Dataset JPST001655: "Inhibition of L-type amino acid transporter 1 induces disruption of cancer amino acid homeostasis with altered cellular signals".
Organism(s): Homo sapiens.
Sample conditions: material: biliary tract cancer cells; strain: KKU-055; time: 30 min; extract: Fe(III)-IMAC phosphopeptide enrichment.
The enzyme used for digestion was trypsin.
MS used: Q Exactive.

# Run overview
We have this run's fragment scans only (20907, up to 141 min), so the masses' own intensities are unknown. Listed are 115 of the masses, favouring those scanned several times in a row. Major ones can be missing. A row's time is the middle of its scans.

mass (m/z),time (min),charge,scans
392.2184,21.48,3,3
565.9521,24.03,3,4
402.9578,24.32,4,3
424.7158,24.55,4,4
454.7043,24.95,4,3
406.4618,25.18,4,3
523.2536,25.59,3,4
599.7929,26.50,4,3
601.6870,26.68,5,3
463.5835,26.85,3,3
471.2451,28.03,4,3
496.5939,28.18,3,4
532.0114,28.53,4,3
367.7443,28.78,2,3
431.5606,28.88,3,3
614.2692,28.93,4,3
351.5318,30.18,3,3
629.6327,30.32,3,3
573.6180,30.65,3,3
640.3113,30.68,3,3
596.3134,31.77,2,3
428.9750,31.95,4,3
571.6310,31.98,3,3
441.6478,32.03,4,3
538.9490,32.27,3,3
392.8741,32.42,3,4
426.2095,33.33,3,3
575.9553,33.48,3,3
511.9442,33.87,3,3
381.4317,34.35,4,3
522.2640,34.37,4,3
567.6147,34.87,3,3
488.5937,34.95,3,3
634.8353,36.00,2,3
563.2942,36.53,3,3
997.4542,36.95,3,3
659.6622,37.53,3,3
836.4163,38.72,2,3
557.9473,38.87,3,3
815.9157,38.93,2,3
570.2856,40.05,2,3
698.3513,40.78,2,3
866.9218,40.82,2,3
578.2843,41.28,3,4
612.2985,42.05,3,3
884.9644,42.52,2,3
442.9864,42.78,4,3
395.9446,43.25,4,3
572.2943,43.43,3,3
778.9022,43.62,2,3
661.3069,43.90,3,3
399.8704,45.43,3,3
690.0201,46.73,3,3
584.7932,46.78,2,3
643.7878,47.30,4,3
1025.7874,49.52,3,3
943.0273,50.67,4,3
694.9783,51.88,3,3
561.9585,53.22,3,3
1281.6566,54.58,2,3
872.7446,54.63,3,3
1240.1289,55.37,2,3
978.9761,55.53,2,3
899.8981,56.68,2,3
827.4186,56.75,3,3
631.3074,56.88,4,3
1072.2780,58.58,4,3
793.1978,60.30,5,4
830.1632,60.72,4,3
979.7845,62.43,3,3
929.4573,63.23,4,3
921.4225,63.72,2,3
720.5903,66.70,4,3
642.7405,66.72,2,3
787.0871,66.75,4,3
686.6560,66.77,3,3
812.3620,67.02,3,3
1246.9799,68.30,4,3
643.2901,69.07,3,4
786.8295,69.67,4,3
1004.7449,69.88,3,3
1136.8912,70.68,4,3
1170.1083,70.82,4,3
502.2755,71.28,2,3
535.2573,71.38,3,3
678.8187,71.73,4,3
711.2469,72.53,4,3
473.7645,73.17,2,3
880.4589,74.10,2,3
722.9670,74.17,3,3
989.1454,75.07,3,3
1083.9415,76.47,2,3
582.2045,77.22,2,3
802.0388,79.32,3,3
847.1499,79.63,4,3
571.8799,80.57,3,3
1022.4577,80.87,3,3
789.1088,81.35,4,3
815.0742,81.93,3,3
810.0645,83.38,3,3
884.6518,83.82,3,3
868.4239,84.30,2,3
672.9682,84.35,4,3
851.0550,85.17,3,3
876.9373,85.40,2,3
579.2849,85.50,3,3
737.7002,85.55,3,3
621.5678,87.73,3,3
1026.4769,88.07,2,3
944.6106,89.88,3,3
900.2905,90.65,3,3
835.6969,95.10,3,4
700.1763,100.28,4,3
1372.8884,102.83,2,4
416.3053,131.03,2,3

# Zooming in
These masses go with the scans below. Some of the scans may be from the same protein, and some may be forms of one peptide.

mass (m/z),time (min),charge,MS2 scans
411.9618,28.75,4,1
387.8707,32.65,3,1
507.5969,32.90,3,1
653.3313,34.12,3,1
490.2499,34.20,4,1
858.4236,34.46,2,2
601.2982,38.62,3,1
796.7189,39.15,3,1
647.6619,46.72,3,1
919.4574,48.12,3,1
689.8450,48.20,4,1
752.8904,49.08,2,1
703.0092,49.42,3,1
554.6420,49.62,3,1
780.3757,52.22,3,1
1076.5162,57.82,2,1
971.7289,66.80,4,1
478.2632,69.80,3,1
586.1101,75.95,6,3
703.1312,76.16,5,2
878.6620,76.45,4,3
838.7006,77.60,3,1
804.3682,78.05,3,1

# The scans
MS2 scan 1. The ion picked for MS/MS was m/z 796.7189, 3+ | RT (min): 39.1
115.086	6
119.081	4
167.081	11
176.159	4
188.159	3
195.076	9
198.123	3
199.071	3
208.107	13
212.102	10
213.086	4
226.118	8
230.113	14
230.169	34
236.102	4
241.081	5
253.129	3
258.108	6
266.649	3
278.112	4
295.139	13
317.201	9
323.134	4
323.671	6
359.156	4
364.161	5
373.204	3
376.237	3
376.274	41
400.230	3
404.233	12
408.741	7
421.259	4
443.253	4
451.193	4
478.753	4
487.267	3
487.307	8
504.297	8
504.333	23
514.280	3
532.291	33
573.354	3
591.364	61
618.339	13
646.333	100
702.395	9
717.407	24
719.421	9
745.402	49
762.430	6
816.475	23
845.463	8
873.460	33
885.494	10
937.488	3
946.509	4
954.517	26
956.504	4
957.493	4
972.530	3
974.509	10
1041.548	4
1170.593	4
Ranking:
1) [+229.1629]-SSQNVQTQESSS[+79.9663]PQSQK[+229.1629], 0.95
Identified fragments:
ion	m/z
y1	376.274
y2	504.333
y3	591.364
y4	719.421
y5	816.475
y5++	408.741
b1	317.201
b2	404.233
b3	532.291
b4	646.333
b5	745.402
b6	873.460
b7	974.509
y2-NH3	487.307
y3-H2O	573.354
y4-NH3	702.395
y5-NH3++	400.230
y6-H3PO4	885.494
y6-H3PO4++	443.253
y7-H3PO4	972.530
b3-H2O	514.280
b7-H2O	956.504
a2	376.237
a3	504.297
a4	618.339
a5	717.407
a6	845.463
a7	946.509
int(PQ-CO)	198.123
int(QT-H2O)	212.102
int(PQ)	226.118
int(QT)	230.113
int(QE)	258.108
int(TQE)	359.156
cleaved tag	230.169

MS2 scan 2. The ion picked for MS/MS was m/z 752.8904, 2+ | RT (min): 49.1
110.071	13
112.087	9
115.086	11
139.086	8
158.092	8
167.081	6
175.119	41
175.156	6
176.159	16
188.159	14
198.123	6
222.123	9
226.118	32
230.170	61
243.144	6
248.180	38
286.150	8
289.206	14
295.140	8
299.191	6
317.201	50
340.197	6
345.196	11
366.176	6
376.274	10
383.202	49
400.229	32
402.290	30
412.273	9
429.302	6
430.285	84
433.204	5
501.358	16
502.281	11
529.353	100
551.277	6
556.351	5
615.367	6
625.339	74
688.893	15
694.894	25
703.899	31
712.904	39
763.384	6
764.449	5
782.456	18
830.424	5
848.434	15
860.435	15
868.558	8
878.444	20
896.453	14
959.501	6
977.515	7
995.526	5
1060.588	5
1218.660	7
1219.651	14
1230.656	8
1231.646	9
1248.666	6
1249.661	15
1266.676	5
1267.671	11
Ranking:
1) [+229.1629]-SIVPSS[+79.9663]PQPQR, 0.85
2) [+229.1629]-SIVPS[+79.9663]SPQPQR, 0.15
Identified fragments under the best match:
ion	m/z
y1	175.119
y3	400.229
y5	625.339
b1	317.201
b2	430.285
b3	529.353
y1-NH3	158.092
y2-NH3	286.150
y3-NH3	383.202
y8-H3PO4	878.444
y9-H3PO4	977.515
b2-H2O	412.273
b6-H3PO4	782.456
a1	289.206
a2	402.290
a3	501.358
precursor-H3PO4++	703.899
int(PQ-CO)	198.123
int(PQ)	226.118
imm. R-NH3	112.087
cleaved tag	230.170

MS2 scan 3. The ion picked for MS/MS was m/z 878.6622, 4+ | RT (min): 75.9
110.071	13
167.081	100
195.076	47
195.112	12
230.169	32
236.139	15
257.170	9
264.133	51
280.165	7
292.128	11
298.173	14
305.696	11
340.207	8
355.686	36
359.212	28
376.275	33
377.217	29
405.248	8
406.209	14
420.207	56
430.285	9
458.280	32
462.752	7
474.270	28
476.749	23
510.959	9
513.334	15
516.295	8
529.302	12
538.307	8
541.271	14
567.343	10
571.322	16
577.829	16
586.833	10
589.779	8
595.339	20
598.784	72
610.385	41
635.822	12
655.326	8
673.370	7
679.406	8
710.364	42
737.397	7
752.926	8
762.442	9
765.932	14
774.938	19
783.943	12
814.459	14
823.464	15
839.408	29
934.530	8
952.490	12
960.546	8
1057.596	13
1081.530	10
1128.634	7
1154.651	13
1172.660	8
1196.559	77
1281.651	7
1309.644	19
Ranking:
1) [+229.1629]-EVHDELEDLPS[+79.9663]PPPPLS[+79.9663]PPPTTS[+79.9663]PHK[+229.1629], 0.98
Identified fragments:
ion	m/z
y1	376.275
y2	513.334
y2++	257.170
y3	610.385
y3++	305.696
y9++	635.822
b1	359.212
b2	458.280
b3	595.339
b3++	298.173
b4	710.364
b4++	355.686
b5	839.408
b5++	420.207
b6	952.490
b6++	476.749
b7	1081.530
b7++	541.271
b8	1196.559
b8++	598.784
b9	1309.644
b9++	655.326
y4-H3PO4	679.406
y4-H3PO4++	340.207
y8-H3PO4++	538.307
y9-H3PO4	1172.660
y9-H3PO4++	586.833
b8-H2O++	589.779
a2	430.285
a3	567.343
a9	1281.651
int(PP)	195.112
int(PPPL)	405.248
imm. H	110.071
cleaved tag	230.169

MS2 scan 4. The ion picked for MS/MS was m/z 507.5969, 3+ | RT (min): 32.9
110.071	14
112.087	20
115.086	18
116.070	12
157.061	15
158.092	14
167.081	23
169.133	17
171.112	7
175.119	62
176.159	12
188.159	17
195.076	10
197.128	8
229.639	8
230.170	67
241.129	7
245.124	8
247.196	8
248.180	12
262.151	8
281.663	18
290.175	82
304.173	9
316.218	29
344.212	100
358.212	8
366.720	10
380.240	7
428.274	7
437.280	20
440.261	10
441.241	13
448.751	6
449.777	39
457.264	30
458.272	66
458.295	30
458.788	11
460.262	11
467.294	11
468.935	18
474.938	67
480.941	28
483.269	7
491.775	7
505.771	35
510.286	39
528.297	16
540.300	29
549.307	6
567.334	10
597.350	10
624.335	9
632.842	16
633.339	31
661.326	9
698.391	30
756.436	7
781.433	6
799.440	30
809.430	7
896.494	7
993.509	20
Ranking:
1) [+229.1629]-NPS[+79.9663]PTTRPVSR, 0.99
Identified fragments:
ion	m/z
y1	175.119
y2	262.151
y4	458.272
y4++	229.639
y6++	358.212
y8++	457.264
b1	344.212
y1-NH3	158.092
y2-NH3	245.124
y4-H2O	440.261
y4-NH3	441.241
y5-NH3	597.350
y6-NH3	698.391
y7-NH3	799.440
y8-NH3	896.494
y8-NH3++	448.751
y9-H3PO4++	491.775
y10-H3PO4++	540.300
b3-H3PO4	510.286
b6-H3PO4	809.430
b7-H3PO4++	483.269
a1	316.218
precursor-H3PO4+++	474.938
int(PV-CO)	169.133
int(PV)	197.128
imm. R-NH3	112.087
cleaved tag	230.170

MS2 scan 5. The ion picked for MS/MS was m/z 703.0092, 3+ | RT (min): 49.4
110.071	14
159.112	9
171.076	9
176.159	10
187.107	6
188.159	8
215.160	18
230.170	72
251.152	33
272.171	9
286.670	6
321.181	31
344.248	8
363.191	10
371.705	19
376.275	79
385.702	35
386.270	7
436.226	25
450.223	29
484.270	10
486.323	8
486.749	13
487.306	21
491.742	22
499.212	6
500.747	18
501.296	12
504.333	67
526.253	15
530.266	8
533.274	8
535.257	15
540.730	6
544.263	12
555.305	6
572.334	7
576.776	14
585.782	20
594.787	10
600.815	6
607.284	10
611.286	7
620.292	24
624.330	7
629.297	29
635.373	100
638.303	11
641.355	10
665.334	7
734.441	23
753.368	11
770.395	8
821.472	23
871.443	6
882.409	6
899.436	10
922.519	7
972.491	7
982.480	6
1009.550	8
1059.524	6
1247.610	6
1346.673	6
Ranking:
1) [+229.1629]-RDAS[+79.9663]EETSTSVMQK[+229.1629], 0.99
Identified fragments:
ion	m/z
y1	376.275
y2	504.333
y3	635.373
y4	734.441
y5	821.472
y6	922.519
y7	1009.550
b1	386.270
b2	501.296
b2++	251.152
b3	572.334
b3++	286.670
b6++	499.212
y2-H2O	486.323
y2-NH3	487.306
b2-NH3	484.270
b3-NH3	555.305
b4-H3PO4	641.355
b4-H3PO4++	321.181
b5-H3PO4	770.395
b5-H3PO4++	385.702
b6-H3PO4	899.436
b6-H3PO4++	450.223
b7-H3PO4++	500.747
b7-H2O++	540.730
b8-H3PO4++	544.263
b9-H3PO4++	594.787
b10-H3PO4++	638.303
int(SV-CO)	159.112
int(SV)	187.107
cleaved tag	230.170

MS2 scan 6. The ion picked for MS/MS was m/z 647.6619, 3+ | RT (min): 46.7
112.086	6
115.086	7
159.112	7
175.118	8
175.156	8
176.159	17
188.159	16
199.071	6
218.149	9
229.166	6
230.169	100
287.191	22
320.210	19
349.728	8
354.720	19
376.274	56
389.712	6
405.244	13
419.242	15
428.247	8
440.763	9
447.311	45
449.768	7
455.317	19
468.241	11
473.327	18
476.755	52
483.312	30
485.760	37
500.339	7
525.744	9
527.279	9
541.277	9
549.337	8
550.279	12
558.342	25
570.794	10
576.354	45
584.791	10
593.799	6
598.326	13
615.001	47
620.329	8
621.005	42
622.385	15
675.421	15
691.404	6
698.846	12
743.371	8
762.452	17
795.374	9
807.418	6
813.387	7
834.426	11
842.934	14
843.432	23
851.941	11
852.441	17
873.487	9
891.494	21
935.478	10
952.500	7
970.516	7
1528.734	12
Ranking:
1) [+229.1629]-GPVRS[+79.9663]EDESVEAK[+229.1629], 0.99
Identified fragments:
ion	m/z
y1	376.274
y2	447.311
y3	576.354
y4	675.421
y5	762.452
y6	891.494
b1	287.191
b3	483.312
b4++	320.210
b7++	525.744
y3-H2O	558.342
y6-H2O	873.487
b4-NH3	622.385
b5-H3PO4++	354.720
b6-H3PO4++	419.242
b7-H3PO4	952.500
b7-H3PO4++	476.755
b8-H3PO4++	541.277
b9-H3PO4++	584.791
b11-H3PO4++	698.846
a3	455.317
precursor-H3PO4+++	615.001
imm. R-NH3	112.086
cleaved tag	230.169

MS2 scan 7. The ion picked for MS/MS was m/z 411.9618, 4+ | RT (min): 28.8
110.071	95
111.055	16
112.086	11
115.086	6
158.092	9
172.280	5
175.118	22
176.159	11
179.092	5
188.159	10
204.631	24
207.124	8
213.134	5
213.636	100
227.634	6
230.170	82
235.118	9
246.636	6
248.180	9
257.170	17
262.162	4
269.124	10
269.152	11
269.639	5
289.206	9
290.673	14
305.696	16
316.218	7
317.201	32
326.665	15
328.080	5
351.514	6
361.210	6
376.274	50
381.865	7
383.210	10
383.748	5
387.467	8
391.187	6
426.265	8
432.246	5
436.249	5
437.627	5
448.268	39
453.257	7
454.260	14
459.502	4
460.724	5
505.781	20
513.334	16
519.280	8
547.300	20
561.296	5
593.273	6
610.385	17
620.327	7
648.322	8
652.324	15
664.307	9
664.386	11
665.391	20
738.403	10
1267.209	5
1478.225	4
Ranking:
1) [+229.1629]-SHT[+79.9663]DERPHK[+229.1629], 0.99
Identified fragments:
ion	m/z
y1	376.274
y2	513.334
y2++	257.170
y3	610.385
y3++	305.696
y4++	383.748
y5++	448.268
y6++	505.781
b1	317.201
b2	454.260
b2++	227.634
y7-H3PO4++	547.300
b2-H2O	436.249
b3-H3PO4++	269.152
b4-H3PO4	652.324
b4-H3PO4++	326.665
b5-H3PO4++	391.187
a1	289.206
a2	426.265
precursor-H3PO4++++	387.467
int(PH-CO)	207.124
int(PH)	235.118
imm. H	110.071
imm. R-NH3	112.086
cleaved tag	230.170

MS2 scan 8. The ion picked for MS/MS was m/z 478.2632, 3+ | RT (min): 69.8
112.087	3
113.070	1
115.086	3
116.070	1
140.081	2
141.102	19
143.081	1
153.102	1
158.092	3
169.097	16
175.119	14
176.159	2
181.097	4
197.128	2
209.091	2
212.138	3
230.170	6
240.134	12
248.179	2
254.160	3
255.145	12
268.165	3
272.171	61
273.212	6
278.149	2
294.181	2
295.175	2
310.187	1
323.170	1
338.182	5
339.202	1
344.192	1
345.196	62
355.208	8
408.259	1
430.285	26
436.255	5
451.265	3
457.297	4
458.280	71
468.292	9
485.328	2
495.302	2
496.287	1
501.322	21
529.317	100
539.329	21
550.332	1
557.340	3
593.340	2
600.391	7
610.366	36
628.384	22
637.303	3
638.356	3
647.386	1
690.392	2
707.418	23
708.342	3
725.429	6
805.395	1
Ranking:
1) [+229.1629]-DLAVPAALT[+79.9663]PR, 0.99
Identified fragments:
ion	m/z
y1	175.119
y2	272.171
y5	637.303
y6	708.342
y7	805.395
b1	345.196
b2	458.280
b3	529.317
b4	628.384
y1-NH3	158.092
y2-H2O	254.160
y2-NH3	255.145
y3-H3PO4	355.208
y4-H3PO4	468.292
y5-H3PO4	539.329
a2	430.285
a3	501.322
a4	600.391
int(AA-CO)	115.086
int(PA-CO)	141.102
int(AA)	143.081
int(PA)	169.097
int(VP)	197.128
int(PAA)	240.134
int(AVP)	268.165
int(AVPA)	339.202
imm. R-NH3	112.087
cleaved tag	230.170

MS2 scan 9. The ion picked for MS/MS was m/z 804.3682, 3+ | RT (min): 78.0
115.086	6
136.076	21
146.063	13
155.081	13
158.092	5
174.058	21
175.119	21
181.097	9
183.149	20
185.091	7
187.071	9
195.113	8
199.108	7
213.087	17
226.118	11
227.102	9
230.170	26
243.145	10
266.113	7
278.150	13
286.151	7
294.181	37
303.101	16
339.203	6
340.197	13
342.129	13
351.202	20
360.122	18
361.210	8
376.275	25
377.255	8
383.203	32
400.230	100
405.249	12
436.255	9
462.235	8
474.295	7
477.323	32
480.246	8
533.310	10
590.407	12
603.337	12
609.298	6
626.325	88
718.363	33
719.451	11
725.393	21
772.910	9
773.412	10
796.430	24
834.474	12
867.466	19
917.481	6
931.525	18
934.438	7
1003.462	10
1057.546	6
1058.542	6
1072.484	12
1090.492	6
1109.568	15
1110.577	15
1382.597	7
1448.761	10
Ranking:
1) [+229.1629]-MLEDSES[+79.9663]SYEPDELTK[+229.1629], 0.55
2) [+229.1629]-MLEDSESS[+79.9663]YEPDELTK[+229.1629], 0.35
Identified fragments under the best match:
ion	m/z
y1	376.275
y2	477.323
y3	590.407
y4	719.451
y5	834.474
y6	931.525
b1	361.210
b2	474.295
b3	603.337
b4	718.363
b6	934.438
b7-H3PO4	1003.462
b8-H3PO4	1090.492
b10-H3PO4	1382.597
int(EPD)	342.129
imm. Y	136.076
cleaved tag	230.170

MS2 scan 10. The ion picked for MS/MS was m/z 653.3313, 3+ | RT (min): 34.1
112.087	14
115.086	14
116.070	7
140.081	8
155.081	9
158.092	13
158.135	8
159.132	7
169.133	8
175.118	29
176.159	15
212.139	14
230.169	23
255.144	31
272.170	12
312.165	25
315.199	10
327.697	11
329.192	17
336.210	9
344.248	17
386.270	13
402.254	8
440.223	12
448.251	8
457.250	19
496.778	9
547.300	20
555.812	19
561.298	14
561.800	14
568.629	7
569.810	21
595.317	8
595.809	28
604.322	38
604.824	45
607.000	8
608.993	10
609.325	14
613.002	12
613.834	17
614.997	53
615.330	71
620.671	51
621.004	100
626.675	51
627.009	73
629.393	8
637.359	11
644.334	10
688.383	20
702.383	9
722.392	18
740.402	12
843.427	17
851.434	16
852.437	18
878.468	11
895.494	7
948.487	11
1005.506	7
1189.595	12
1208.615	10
Ranking:
1) [+229.1629]-RERPSGPES[+79.9663]PVQGPR, 0.99
Identified fragments:
ion	m/z
y1	175.118
y2	272.170
y3	329.192
y4	457.250
b1	386.270
b3++	336.210
b8++	569.810
y1-NH3	158.092
y2-NH3	255.144
y3-NH3	312.165
y4-NH3	440.223
y7-H3PO4	722.392
y8-H3PO4	851.434
y9-H3PO4	948.487
y10-H3PO4	1005.506
y12-H3PO4	1189.595
b3-NH3++	327.697
b6-NH3	895.494
b6-NH3++	448.251
b7-NH3++	496.778
b8-NH3++	561.298
b9-H3PO4++	604.322
b11-H3PO4++	702.383
precursor-H3PO4+++	620.671
imm. R-NH3	112.087
cleaved tag	230.169
b8-NH3++ isotope	561.800
b9-H3PO4++ isotope	604.824
precursor-H3PO4+++ isotope	621.004

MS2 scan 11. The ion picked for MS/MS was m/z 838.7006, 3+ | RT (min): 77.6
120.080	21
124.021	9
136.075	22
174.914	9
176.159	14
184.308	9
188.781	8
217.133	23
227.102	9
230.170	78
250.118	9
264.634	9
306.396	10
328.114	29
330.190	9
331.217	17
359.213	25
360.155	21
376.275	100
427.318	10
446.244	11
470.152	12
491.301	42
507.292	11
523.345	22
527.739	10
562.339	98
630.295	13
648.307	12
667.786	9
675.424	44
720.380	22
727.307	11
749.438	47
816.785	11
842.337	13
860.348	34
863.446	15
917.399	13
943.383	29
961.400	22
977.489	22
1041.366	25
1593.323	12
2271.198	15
Ranking:
1) [+229.1629]-ESS[+79.9663]DDDTPFDGSNYLADK[+229.1629], 0.60
2) [+229.1629]-ESSDDDT[+79.9663]PFDGSNYLADK[+229.1629], 0.35
Identified fragments under the best match:
ion	m/z
y1	376.275
y2	491.301
y3	562.339
y4	675.424
b1	359.213
b2	446.244
b4-H3PO4	630.295
b6-H3PO4	860.348
b7-H3PO4	961.400
b7-H2O	1041.366
a1	331.217
int(PFD)	360.155
imm. F	120.080
imm. Y	136.075
cleaved tag	230.170

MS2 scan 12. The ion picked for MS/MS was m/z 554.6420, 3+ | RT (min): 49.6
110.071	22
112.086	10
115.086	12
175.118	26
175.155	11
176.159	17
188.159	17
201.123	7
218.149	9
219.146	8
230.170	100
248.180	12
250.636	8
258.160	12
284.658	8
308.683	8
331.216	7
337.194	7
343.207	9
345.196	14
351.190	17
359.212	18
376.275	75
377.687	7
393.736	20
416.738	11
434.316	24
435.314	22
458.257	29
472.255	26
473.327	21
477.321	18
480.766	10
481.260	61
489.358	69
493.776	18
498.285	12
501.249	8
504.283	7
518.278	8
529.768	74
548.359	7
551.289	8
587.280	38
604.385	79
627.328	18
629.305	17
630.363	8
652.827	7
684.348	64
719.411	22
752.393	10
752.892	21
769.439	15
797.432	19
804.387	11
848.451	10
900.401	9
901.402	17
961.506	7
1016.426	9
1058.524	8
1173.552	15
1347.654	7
Ranking:
1) [+229.1629]-EREGLEN[+0.9840]DLK[+229.1629], 0.99
Identified fragments:
ion	m/z
y1	376.275
y2	489.358
y3	604.385
y4	719.411
y5	848.451
b1	359.212
b2++	258.160
b4++	351.190
b6++	472.255
b7	1058.524
b7++	529.768
b8	1173.552
b8++	587.280
b2-NH3	498.285
b3-NH3	627.328
b4-NH3	684.348
b5-NH3	797.432
a1	331.216
imm. R-NH3	112.086
cleaved tag	230.170

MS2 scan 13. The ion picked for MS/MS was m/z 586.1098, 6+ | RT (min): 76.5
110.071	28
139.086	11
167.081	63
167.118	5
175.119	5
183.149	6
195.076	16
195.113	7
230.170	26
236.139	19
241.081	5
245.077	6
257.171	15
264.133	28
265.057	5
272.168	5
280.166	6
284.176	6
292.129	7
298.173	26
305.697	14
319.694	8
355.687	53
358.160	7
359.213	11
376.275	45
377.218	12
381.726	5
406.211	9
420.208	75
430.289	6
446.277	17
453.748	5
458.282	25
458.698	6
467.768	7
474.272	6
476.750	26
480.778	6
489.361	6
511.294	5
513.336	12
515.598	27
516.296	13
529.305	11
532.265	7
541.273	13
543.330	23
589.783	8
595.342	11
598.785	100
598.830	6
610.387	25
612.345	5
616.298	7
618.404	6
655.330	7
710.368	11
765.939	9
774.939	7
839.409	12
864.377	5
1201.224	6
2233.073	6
Ranking:
1) [+229.1629]-EVHDELEDLPSPPPPLS[+79.9663]PPPTT[+79.9663]S[+79.9663]PHK[+229.1629], 0.25
2) [+229.1629]-EVHDELEDLPSPPPPLS[+79.9663]PPPT[+79.9663]TS[+79.9663]PHK[+229.1629], 0.20
3) [+229.1629]-EVHDELEDLPS[+79.9663]PPPPLS[+79.9663]PPPTTS[+79.9663]PHK[+229.1629], 0.20
4) [+229.1629]-EVHDELEDLPS[+79.9663]PPPPLS[+79.9663]PPPT[+79.9663]TSPHK[+229.1629], 0.05
Identified fragments under the best match:
ion	m/z
y1	376.275
y2	513.336
y2++	257.171
y3	610.387
y3++	305.697
y12++	864.377
b1	359.213
b2	458.282
b3	595.342
b3++	298.173
b4	710.368
b4++	355.687
b5	839.409
b5++	420.208
b6++	476.750
b7++	541.273
b8++	598.785
b9++	655.330
b7-H2O++	532.265
b8-H2O++	589.783
a2	430.289
int(PP-CO)	167.118
int(PP)	195.113
int(DE)	245.077
int(S[+79.9663]P)	265.057
int(DEL)	358.160
imm. H	110.071
cleaved tag	230.170

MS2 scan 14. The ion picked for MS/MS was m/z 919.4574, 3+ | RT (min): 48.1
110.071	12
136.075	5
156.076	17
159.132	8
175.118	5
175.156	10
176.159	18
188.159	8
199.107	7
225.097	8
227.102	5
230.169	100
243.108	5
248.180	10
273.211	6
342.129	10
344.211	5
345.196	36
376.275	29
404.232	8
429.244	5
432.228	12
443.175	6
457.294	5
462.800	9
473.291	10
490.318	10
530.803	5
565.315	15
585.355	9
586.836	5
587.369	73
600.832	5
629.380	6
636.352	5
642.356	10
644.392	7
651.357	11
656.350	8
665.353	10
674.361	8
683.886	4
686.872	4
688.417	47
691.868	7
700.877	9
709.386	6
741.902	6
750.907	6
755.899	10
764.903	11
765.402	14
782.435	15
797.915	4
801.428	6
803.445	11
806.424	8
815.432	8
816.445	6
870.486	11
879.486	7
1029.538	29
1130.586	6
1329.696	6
Ranking:
1) [+229.1629]-DSPSK[+229.1629]SS[+79.9663]AEAQTPEDTPNK[+229.1629], 0.80
2) [+229.1629]-DSPSK[+229.1629]S[+79.9663]SAEAQTPEDTPNK[+229.1629], 0.10
3) [+229.1629]-DSPS[+79.9663]K[+229.1629]SSAEAQTPEDTPNK[+229.1629], 0.10
Identified fragments under the best match:
ion	m/z
y1	376.275
y2	490.318
y3	587.369
y4	688.417
y5	803.445
y7	1029.538
y8	1130.586
b1	345.196
b2	432.228
b6++	530.803
y2-NH3	473.291
b7-H3PO4++	565.315
b8-H3PO4++	600.832
b10-H3PO4++	700.877
b11-H3PO4++	764.903
b12-H3PO4++	815.432
a2	404.232
int(TP)	199.107
int(PE)	227.102
int(PED)	342.129
int(TPED)	443.175
int(SPSK[+229.1629])	629.380
cleaved tag	230.169
b11-H3PO4++ isotope	765.402

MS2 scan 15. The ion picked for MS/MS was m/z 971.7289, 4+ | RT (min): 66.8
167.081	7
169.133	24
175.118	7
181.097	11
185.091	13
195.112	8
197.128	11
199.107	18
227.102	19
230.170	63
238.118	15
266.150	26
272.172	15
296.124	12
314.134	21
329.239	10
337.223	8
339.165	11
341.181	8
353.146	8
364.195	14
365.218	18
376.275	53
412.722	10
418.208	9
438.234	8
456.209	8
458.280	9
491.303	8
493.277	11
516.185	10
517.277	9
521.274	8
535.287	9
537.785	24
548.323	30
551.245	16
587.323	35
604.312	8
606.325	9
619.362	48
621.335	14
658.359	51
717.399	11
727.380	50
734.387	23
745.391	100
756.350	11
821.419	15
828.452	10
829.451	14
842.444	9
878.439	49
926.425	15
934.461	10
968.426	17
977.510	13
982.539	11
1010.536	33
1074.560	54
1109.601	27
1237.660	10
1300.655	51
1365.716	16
Ranking:
1) [+229.1629]-VEEASPPAVQQPTDPAS[+79.9663]PTVATTPEPVGSDAGDK[+229.1629], 0.50
2) [+229.1629]-VEEASPPAVQQPTDPASPTVATT[+79.9663]PEPVGSDAGDK[+229.1629], 0.20
3) [+229.1629]-VEEASPPAVQQPT[+79.9663]DPASPTVATTPEPVGSDAGDK[+229.1629], 0.10
4) [+229.1629]-VEEASPPAVQQPTDPASPT[+79.9663]VATTPEPVGSDAGDK[+229.1629], 0.10
Identified fragments under the best match:
ion	m/z
y1	376.275
y2	491.303
y3	548.323
y4	619.362
y5	734.387
y6	821.419
y7	878.439
y8	977.510
y9	1074.560
y9++	537.785
y11	1300.655
b1	329.239
b2	458.280
b3	587.323
b4	658.359
b5	745.391
b6	842.444
b8	1010.536
b9	1109.601
b10	1237.660
b11	1365.716
y3-NH3++	266.150
b5-H2O	727.380
a5	717.399
a8	982.539
int(SP-H2O)	167.081
int(PV-CO)	169.133
int(PT-H2O)	181.097
int(SP)	185.091
int(PP)	195.112
int(PV)	197.128
int(PT)	199.107
int(PE)	227.102
int(PTD-H2O)	296.124
int(PTD)	314.134
int(PVGS)	341.181
int(PPAV)	365.218
int(PVGSD)	456.209
int(PPAVQ)	493.277
int(PPAVQQ)	621.335
cleaved tag	230.170

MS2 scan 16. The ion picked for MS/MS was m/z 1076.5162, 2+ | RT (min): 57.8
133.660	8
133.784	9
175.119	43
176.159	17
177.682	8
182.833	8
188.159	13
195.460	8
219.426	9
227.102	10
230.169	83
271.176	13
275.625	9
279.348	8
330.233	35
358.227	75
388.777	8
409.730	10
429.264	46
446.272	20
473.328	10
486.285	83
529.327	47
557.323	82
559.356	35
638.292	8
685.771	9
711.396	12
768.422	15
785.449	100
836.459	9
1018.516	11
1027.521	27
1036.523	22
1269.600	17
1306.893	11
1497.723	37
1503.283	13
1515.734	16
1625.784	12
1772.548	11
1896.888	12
Ranking:
1) [+229.1629]-QAGAPGGSSGSGGS[+79.9663]PELSALR, 0.80
2) [+229.1629]-QAGAPGGS[+79.9663]SGSGGSPELSALR, 0.05
3) [+229.1629]-QAGAPGGSS[+79.9663]GSGGSPELSALR, 0.05
4) [+229.1629]-QAGAPGGSSGS[+79.9663]GGSPELSALR, 0.05
Identified fragments under the best match:
ion	m/z
y1	175.119
y4	446.272
y5	559.356
y7	785.449
b1	358.227
b2	429.264
b3	486.285
b4	557.323
b6	711.396
b7	768.422
y2-NH3	271.176
y17-H3PO4	1497.723
y19-H3PO4	1625.784
b14-H3PO4	1269.600
a1	330.233
a4	529.327
precursor-H3PO4++	1027.521
int(PE)	227.102
cleaved tag	230.169

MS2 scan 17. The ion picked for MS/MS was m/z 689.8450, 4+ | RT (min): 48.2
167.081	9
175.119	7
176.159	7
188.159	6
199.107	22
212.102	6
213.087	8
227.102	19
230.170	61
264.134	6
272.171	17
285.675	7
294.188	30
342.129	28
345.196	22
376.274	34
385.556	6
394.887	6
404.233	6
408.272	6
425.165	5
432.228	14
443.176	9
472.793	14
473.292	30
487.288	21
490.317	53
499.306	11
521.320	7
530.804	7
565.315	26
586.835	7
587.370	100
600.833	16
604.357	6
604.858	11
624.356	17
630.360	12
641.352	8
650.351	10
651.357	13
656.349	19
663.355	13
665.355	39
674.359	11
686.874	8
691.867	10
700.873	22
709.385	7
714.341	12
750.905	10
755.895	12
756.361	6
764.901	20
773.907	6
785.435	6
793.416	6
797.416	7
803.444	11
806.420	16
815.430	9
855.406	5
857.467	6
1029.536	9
Ranking:
1) [+229.1629]-DSPSK[+229.1629]SS[+79.9663]AEAQTPEDTPNK[+229.1629], 0.90
2) [+229.1629]-DSPSK[+229.1629]S[+79.9663]SAEAQTPEDTPNK[+229.1629], 0.10
Identified fragments under the best match:
ion	m/z
y1	376.274
y2	490.317
y3	587.370
y3++	294.188
y5	803.444
y7	1029.536
b1	345.196
b2	432.228
b5++	487.288
b6++	530.804
b9++	714.341
y2-NH3	473.292
y3-NH3++	285.675
y5-H2O	785.435
b7-H3PO4++	565.315
b8-H3PO4++	600.833
b10-H3PO4++	700.873
b11-H3PO4++	764.901
b12-H3PO4++	815.430
b12-H2O++	855.406
a2	404.233
int(TP)	199.107
int(PN)	212.102
int(PE)	227.102
int(PED)	342.129
int(TPED)	443.176
cleaved tag	230.170

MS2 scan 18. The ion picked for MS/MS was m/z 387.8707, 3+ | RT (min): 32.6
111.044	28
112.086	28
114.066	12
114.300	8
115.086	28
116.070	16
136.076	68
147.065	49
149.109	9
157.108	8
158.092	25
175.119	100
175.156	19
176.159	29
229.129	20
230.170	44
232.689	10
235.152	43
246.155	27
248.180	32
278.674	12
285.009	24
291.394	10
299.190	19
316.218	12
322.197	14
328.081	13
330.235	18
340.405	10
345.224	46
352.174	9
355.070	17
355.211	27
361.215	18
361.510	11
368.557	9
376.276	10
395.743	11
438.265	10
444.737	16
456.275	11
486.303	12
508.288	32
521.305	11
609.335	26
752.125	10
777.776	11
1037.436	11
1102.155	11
Ranking:
1) [+229.1629]-S[+79.9663]RTYVAR, 0.75
2) [+229.1629]-SRT[+79.9663]YVAR, 0.20
Identified fragments under the best match:
ion	m/z
y1	175.119
y2	246.155
y3	345.224
y4	508.288
y5	609.335
y1-H2O	157.108
y1-NH3	158.092
y2-NH3	229.129
b3-H3PO4++	278.674
precursor-H3PO4+++	355.211
imm. R-NH3	112.086
imm. Y	136.076
cleaved tag	230.170

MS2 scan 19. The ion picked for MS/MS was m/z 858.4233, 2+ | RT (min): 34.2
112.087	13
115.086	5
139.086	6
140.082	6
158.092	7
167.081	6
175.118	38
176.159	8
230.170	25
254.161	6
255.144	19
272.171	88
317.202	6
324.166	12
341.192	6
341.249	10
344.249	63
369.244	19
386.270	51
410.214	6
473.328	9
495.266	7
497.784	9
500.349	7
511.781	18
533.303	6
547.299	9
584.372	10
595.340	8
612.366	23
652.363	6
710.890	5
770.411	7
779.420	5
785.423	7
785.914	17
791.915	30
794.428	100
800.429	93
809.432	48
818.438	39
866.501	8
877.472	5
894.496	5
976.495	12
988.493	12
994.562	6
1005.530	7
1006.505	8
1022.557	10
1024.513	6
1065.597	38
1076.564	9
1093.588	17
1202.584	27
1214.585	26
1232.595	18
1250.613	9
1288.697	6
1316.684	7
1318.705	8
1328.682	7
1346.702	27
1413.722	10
Ranking:
1) [+229.1629]-RPEGPGAQAPSS[+79.9663]PR, 0.98
Identified fragments:
ion	m/z
y1	175.118
y2	272.171
b1	386.270
b3	612.366
b7	894.496
b8	1022.557
b8++	511.781
b9	1093.588
b9++	547.299
y1-NH3	158.092
y2-H2O	254.161
y2-NH3	255.144
y3-H3PO4	341.192
y11-H3PO4	1006.505
y13-H3PO4	1232.595
b3-NH3	595.340
b4-NH3	652.363
b7-NH3	877.472
b8-NH3	1005.530
b9-NH3	1076.564
b12-H3PO4	1346.702
a3	584.372
a7	866.501
a8	994.562
a9	1065.597
precursor-H3PO4++	809.432
imm. R-NH3	112.087
cleaved tag	230.170

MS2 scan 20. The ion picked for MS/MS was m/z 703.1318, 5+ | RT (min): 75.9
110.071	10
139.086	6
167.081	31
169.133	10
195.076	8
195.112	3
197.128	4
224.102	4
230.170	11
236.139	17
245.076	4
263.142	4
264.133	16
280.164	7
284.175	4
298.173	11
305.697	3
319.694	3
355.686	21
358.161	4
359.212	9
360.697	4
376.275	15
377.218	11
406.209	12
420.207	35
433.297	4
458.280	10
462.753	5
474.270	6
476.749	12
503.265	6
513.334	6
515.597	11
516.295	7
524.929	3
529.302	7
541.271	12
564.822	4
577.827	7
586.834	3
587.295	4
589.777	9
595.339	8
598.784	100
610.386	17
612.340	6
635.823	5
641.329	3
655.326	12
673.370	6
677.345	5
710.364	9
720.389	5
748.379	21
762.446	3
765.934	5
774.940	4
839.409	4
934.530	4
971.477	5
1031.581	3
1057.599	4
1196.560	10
The same neutral mass as scan 3, at another charge and at about the same time. Recurring here: scan 3's b8, b8++, b9++, y1, y2, y3, y3++ and y9++.
Ranking:
1) [+229.1629]-EVHDELEDLPS[+79.9663]PPPPLS[+79.9663]PPPTTS[+79.9663]PHK[+229.1629], 0.65
2) [+229.1629]-EVHDELEDLPS[+79.9663]PPPPLS[+79.9663]PPPT[+79.9663]TSPHK[+229.1629], 0.15
3) [+229.1629]-EVHDELEDLPS[+79.9663]PPPPLS[+79.9663]PPPTT[+79.9663]SPHK[+229.1629], 0.15
Identified fragments under the best match:
ion	m/z
y1	376.275
y2	513.334
y3	610.386
y3++	305.697
y8++	587.295
y9++	635.823
b1	359.212
b2	458.280
b3	595.339
b3++	298.173
b4	710.364
b4++	355.686
b5	839.409
b5++	420.207
b6++	476.749
b7++	541.271
b8	1196.560
b8++	598.784
b9++	655.326
y9-H3PO4++	586.834
b8-H2O++	589.777
int(PP)	195.112
int(DE)	245.076
int(DEL)	358.161
imm. H	110.071
cleaved tag	230.170

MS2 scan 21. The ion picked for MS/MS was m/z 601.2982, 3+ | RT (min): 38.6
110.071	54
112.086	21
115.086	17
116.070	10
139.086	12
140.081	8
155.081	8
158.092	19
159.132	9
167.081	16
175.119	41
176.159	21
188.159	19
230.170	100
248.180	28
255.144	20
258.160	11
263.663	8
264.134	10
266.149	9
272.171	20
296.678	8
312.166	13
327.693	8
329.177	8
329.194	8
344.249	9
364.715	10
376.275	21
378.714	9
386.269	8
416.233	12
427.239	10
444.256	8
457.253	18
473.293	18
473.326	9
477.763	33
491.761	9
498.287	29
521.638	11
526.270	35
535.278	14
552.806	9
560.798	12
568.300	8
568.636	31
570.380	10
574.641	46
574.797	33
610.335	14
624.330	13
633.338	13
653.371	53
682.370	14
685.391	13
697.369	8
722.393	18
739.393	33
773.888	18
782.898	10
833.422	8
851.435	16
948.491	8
Relative to scan 10, the neutral mass is about 156.10 Da lighter. Shared peaks include scan 10's y1, y2, y3 and y4. Moved by the same mass, divided by the ion's charge: scan 10's b3++ to 258.160 (b2++ here), b8++ to 491.761 (b7++ here).
Ranking:
1) [+229.1629]-ERPSGPES[+79.9663]PVQGPR, 0.98
Identified fragments:
ion	m/z
y1	175.119
y2	272.171
y3	329.194
y4	457.253
y6	653.371
b2++	258.160
b5++	378.714
b6++	427.239
b7++	491.761
y1-NH3	158.092
y2-NH3	255.144
y3-NH3	312.166
y7-H3PO4	722.393
y8-H3PO4	851.435
y9-H3PO4	948.491
b2-NH3	498.287
b4-NH3	682.370
b5-NH3	739.393
b8-H3PO4++	526.270
b9-H3PO4++	574.797
b10-H3PO4++	624.330
precursor-H3PO4+++	568.636
imm. R-NH3	112.086
cleaved tag	230.170

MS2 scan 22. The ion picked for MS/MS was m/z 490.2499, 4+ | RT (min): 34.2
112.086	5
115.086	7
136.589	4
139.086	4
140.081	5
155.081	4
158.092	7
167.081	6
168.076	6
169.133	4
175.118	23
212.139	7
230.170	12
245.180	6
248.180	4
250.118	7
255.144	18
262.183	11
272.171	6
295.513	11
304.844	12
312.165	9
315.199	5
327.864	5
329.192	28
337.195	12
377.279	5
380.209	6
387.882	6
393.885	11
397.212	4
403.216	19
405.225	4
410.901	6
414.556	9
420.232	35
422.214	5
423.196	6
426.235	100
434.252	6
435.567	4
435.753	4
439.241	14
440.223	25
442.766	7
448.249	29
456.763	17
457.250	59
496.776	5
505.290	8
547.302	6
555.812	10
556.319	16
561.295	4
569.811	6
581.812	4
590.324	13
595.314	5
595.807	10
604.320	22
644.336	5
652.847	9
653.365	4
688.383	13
Same neutral mass as scan 10, at another charge and at about the same time. Shared peaks include that scan's b8++, y1, y2, y3 and y4.
Ranking:
1) [+229.1629]-RERPSGPES[+79.9663]PVQGPR, 0.99
Identified fragments:
ion	m/z
y1	175.118
y2	272.171
y2++	136.589
y3	329.192
y4	457.250
y5	556.319
y6	653.365
b6++	456.763
b6+++	304.844
b7++	505.290
b7+++	337.195
b8++	569.811
b8+++	380.209
y1-NH3	158.092
y2-NH3	255.144
y3-NH3	312.165
y4-H2O	439.241
y4-NH3	440.223
b6-NH3++	448.249
b7-NH3++	496.776
b8-NH3++	561.295
b9-H3PO4++	604.320
b10-H3PO4++	652.847
int(GP)	155.081
imm. R-NH3	112.086
cleaved tag	230.170

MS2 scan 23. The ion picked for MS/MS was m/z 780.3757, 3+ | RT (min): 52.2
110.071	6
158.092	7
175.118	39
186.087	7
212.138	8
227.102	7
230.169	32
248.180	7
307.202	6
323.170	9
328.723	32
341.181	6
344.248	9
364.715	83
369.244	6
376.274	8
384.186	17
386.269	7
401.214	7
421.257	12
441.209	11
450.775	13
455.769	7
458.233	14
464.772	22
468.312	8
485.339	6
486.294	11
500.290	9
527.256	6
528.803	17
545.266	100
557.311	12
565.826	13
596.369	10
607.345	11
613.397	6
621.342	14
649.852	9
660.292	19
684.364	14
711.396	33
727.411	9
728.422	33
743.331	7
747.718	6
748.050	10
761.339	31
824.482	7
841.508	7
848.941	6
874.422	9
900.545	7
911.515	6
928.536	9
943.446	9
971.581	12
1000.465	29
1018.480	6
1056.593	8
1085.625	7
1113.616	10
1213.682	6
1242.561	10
Ranking:
1) [+229.1629]-RVQDLSAGGQGS[+79.9663]LTDSGPER, 0.99
Identified fragments:
ion	m/z
y1	175.118
y3	401.214
y4	458.233
y5	545.266
y6	660.292
y7	761.339
y8	874.422
b1	386.269
b2	485.339
b3	613.397
b3++	307.202
b4	728.422
b4++	364.715
b5	841.508
b5++	421.257
b6	928.536
b6++	464.772
b7++	500.290
b8	1056.593
b8++	528.803
b9	1113.616
b9++	557.311
b10++	621.342
b11++	649.852
b18++	1018.480
y1-NH3	158.092
y3-NH3	384.186
y4-NH3	441.209
y5-H2O	527.256
y7-H2O	743.331
y9-H3PO4	943.446
y10-H3PO4	1000.465
y13-H3PO4	1242.561
b2-NH3	468.312
b3-NH3	596.369
b4-NH3	711.396
b5-NH3	824.482
b6-NH3	911.515
b6-H2O++	455.769
b12-H3PO4++	684.364
b15-H3PO4++	848.941
a6	900.545
a9	1085.625
precursor-H3PO4+++	747.718
int(GQ)	186.087
int(PE)	227.102
cleaved tag	230.169
precursor-H3PO4+++ isotope	748.050

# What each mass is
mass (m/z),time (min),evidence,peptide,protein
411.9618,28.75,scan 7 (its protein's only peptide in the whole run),[+229.1629]-SHT[+79.9663]DERPHK[+229.1629],CTCF (rests on one peptide)
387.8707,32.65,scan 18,[+229.1629]-S[+79.9663]RTYVAR (site uncertain),TXLNA
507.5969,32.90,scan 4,[+229.1629]-NPS[+79.9663]PTTRPVSR,CIZ1
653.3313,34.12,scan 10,[+229.1629]-RERPSGPES[+79.9663]PVQGPR,KMT2B
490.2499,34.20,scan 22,[+229.1629]-RERPSGPES[+79.9663]PVQGPR,KMT2B
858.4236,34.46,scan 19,[+229.1629]-RPEGPGAQAPSS[+79.9663]PR,TXLNA
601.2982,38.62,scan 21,[+229.1629]-ERPSGPES[+79.9663]PVQGPR,KMT2B
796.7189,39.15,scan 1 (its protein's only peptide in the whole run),[+229.1629]-SSQNVQTQESSS[+79.9663]PQSQK[+229.1629],QSER1 (rests on one peptide)
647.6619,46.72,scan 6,[+229.1629]-GPVRS[+79.9663]EDESVEAK[+229.1629],KMT2B
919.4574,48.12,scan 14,[+229.1629]-DSPSK[+229.1629]SS[+79.9663]AEAQTPEDTPNK[+229.1629] (site uncertain),TGOLN2
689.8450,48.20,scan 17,[+229.1629]-DSPSK[+229.1629]SS[+79.9663]AEAQTPEDTPNK[+229.1629] (site uncertain),TGOLN2
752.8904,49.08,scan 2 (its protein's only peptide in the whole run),[+229.1629]-SIVPSS[+79.9663]PQPQR (site uncertain),STIM2 (rests on one peptide)
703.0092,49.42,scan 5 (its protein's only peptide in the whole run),[+229.1629]-RDAS[+79.9663]EETSTSVMQK[+229.1629],SMG9 (rests on one peptide)
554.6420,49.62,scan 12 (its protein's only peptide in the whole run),[+229.1629]-EREGLEN[+0.9840]DLK[+229.1629],PDCD6IP (rests on one peptide)
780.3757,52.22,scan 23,[+229.1629]-RVQDLSAGGQGS[+79.9663]LTDSGPER,TXLNA
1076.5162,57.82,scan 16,[+229.1629]-QAGAPGGSSGSGGS[+79.9663]PELSALR (site uncertain),AMOTL2
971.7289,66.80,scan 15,[+229.1629]-VEEASPPAVQQPTDPAS[+79.9663]PTVATTPEPVGSDAGDK[+229.1629] (site uncertain),DNMT3A
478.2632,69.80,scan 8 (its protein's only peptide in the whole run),[+229.1629]-DLAVPAALT[+79.9663]PR,NUP210 (rests on one peptide)
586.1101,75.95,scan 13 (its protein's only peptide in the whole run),[+229.1629]-EVHDELEDLPSPPPPLS[+79.9663]PPPTT[+79.9663]S[+79.9663]PHK[+229.1629] (only a guess),"GPHN, if the peptide is right (rests on one peptide)"
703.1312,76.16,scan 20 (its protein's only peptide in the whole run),[+229.1629]-EVHDELEDLPS[+79.9663]PPPPLS[+79.9663]PPPTTS[+79.9663]PHK[+229.1629] (site uncertain),GPHN (rests on one peptide)
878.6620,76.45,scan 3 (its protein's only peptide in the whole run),[+229.1629]-EVHDELEDLPS[+79.9663]PPPPLS[+79.9663]PPPTTS[+79.9663]PHK[+229.1629],GPHN (rests on one peptide)
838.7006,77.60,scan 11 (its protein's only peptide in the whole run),[+229.1629]-ESS[+79.9663]DDDTPFDGSNYLADK[+229.1629] (site uncertain),DENND4A (rests on one peptide)
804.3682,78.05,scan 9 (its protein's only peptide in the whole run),[+229.1629]-MLEDSES[+79.9663]SYEPDELTK[+229.1629] (site uncertain),NEO1 (rests on one peptide)

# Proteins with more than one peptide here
- Scans 6, 10, 21 and 22: 3 peptides of Histone-lysine N-methyltransferase 2B (KMT2B, Q9UMN6). These scans cover residues 840-867 of its 2715 residues.
- Scans 18, 19 and 23: 3 peptides of Alpha-taxilin (TXLNA, P40222). These scans cover residues 113-119 and 484-517 of its 546 residues.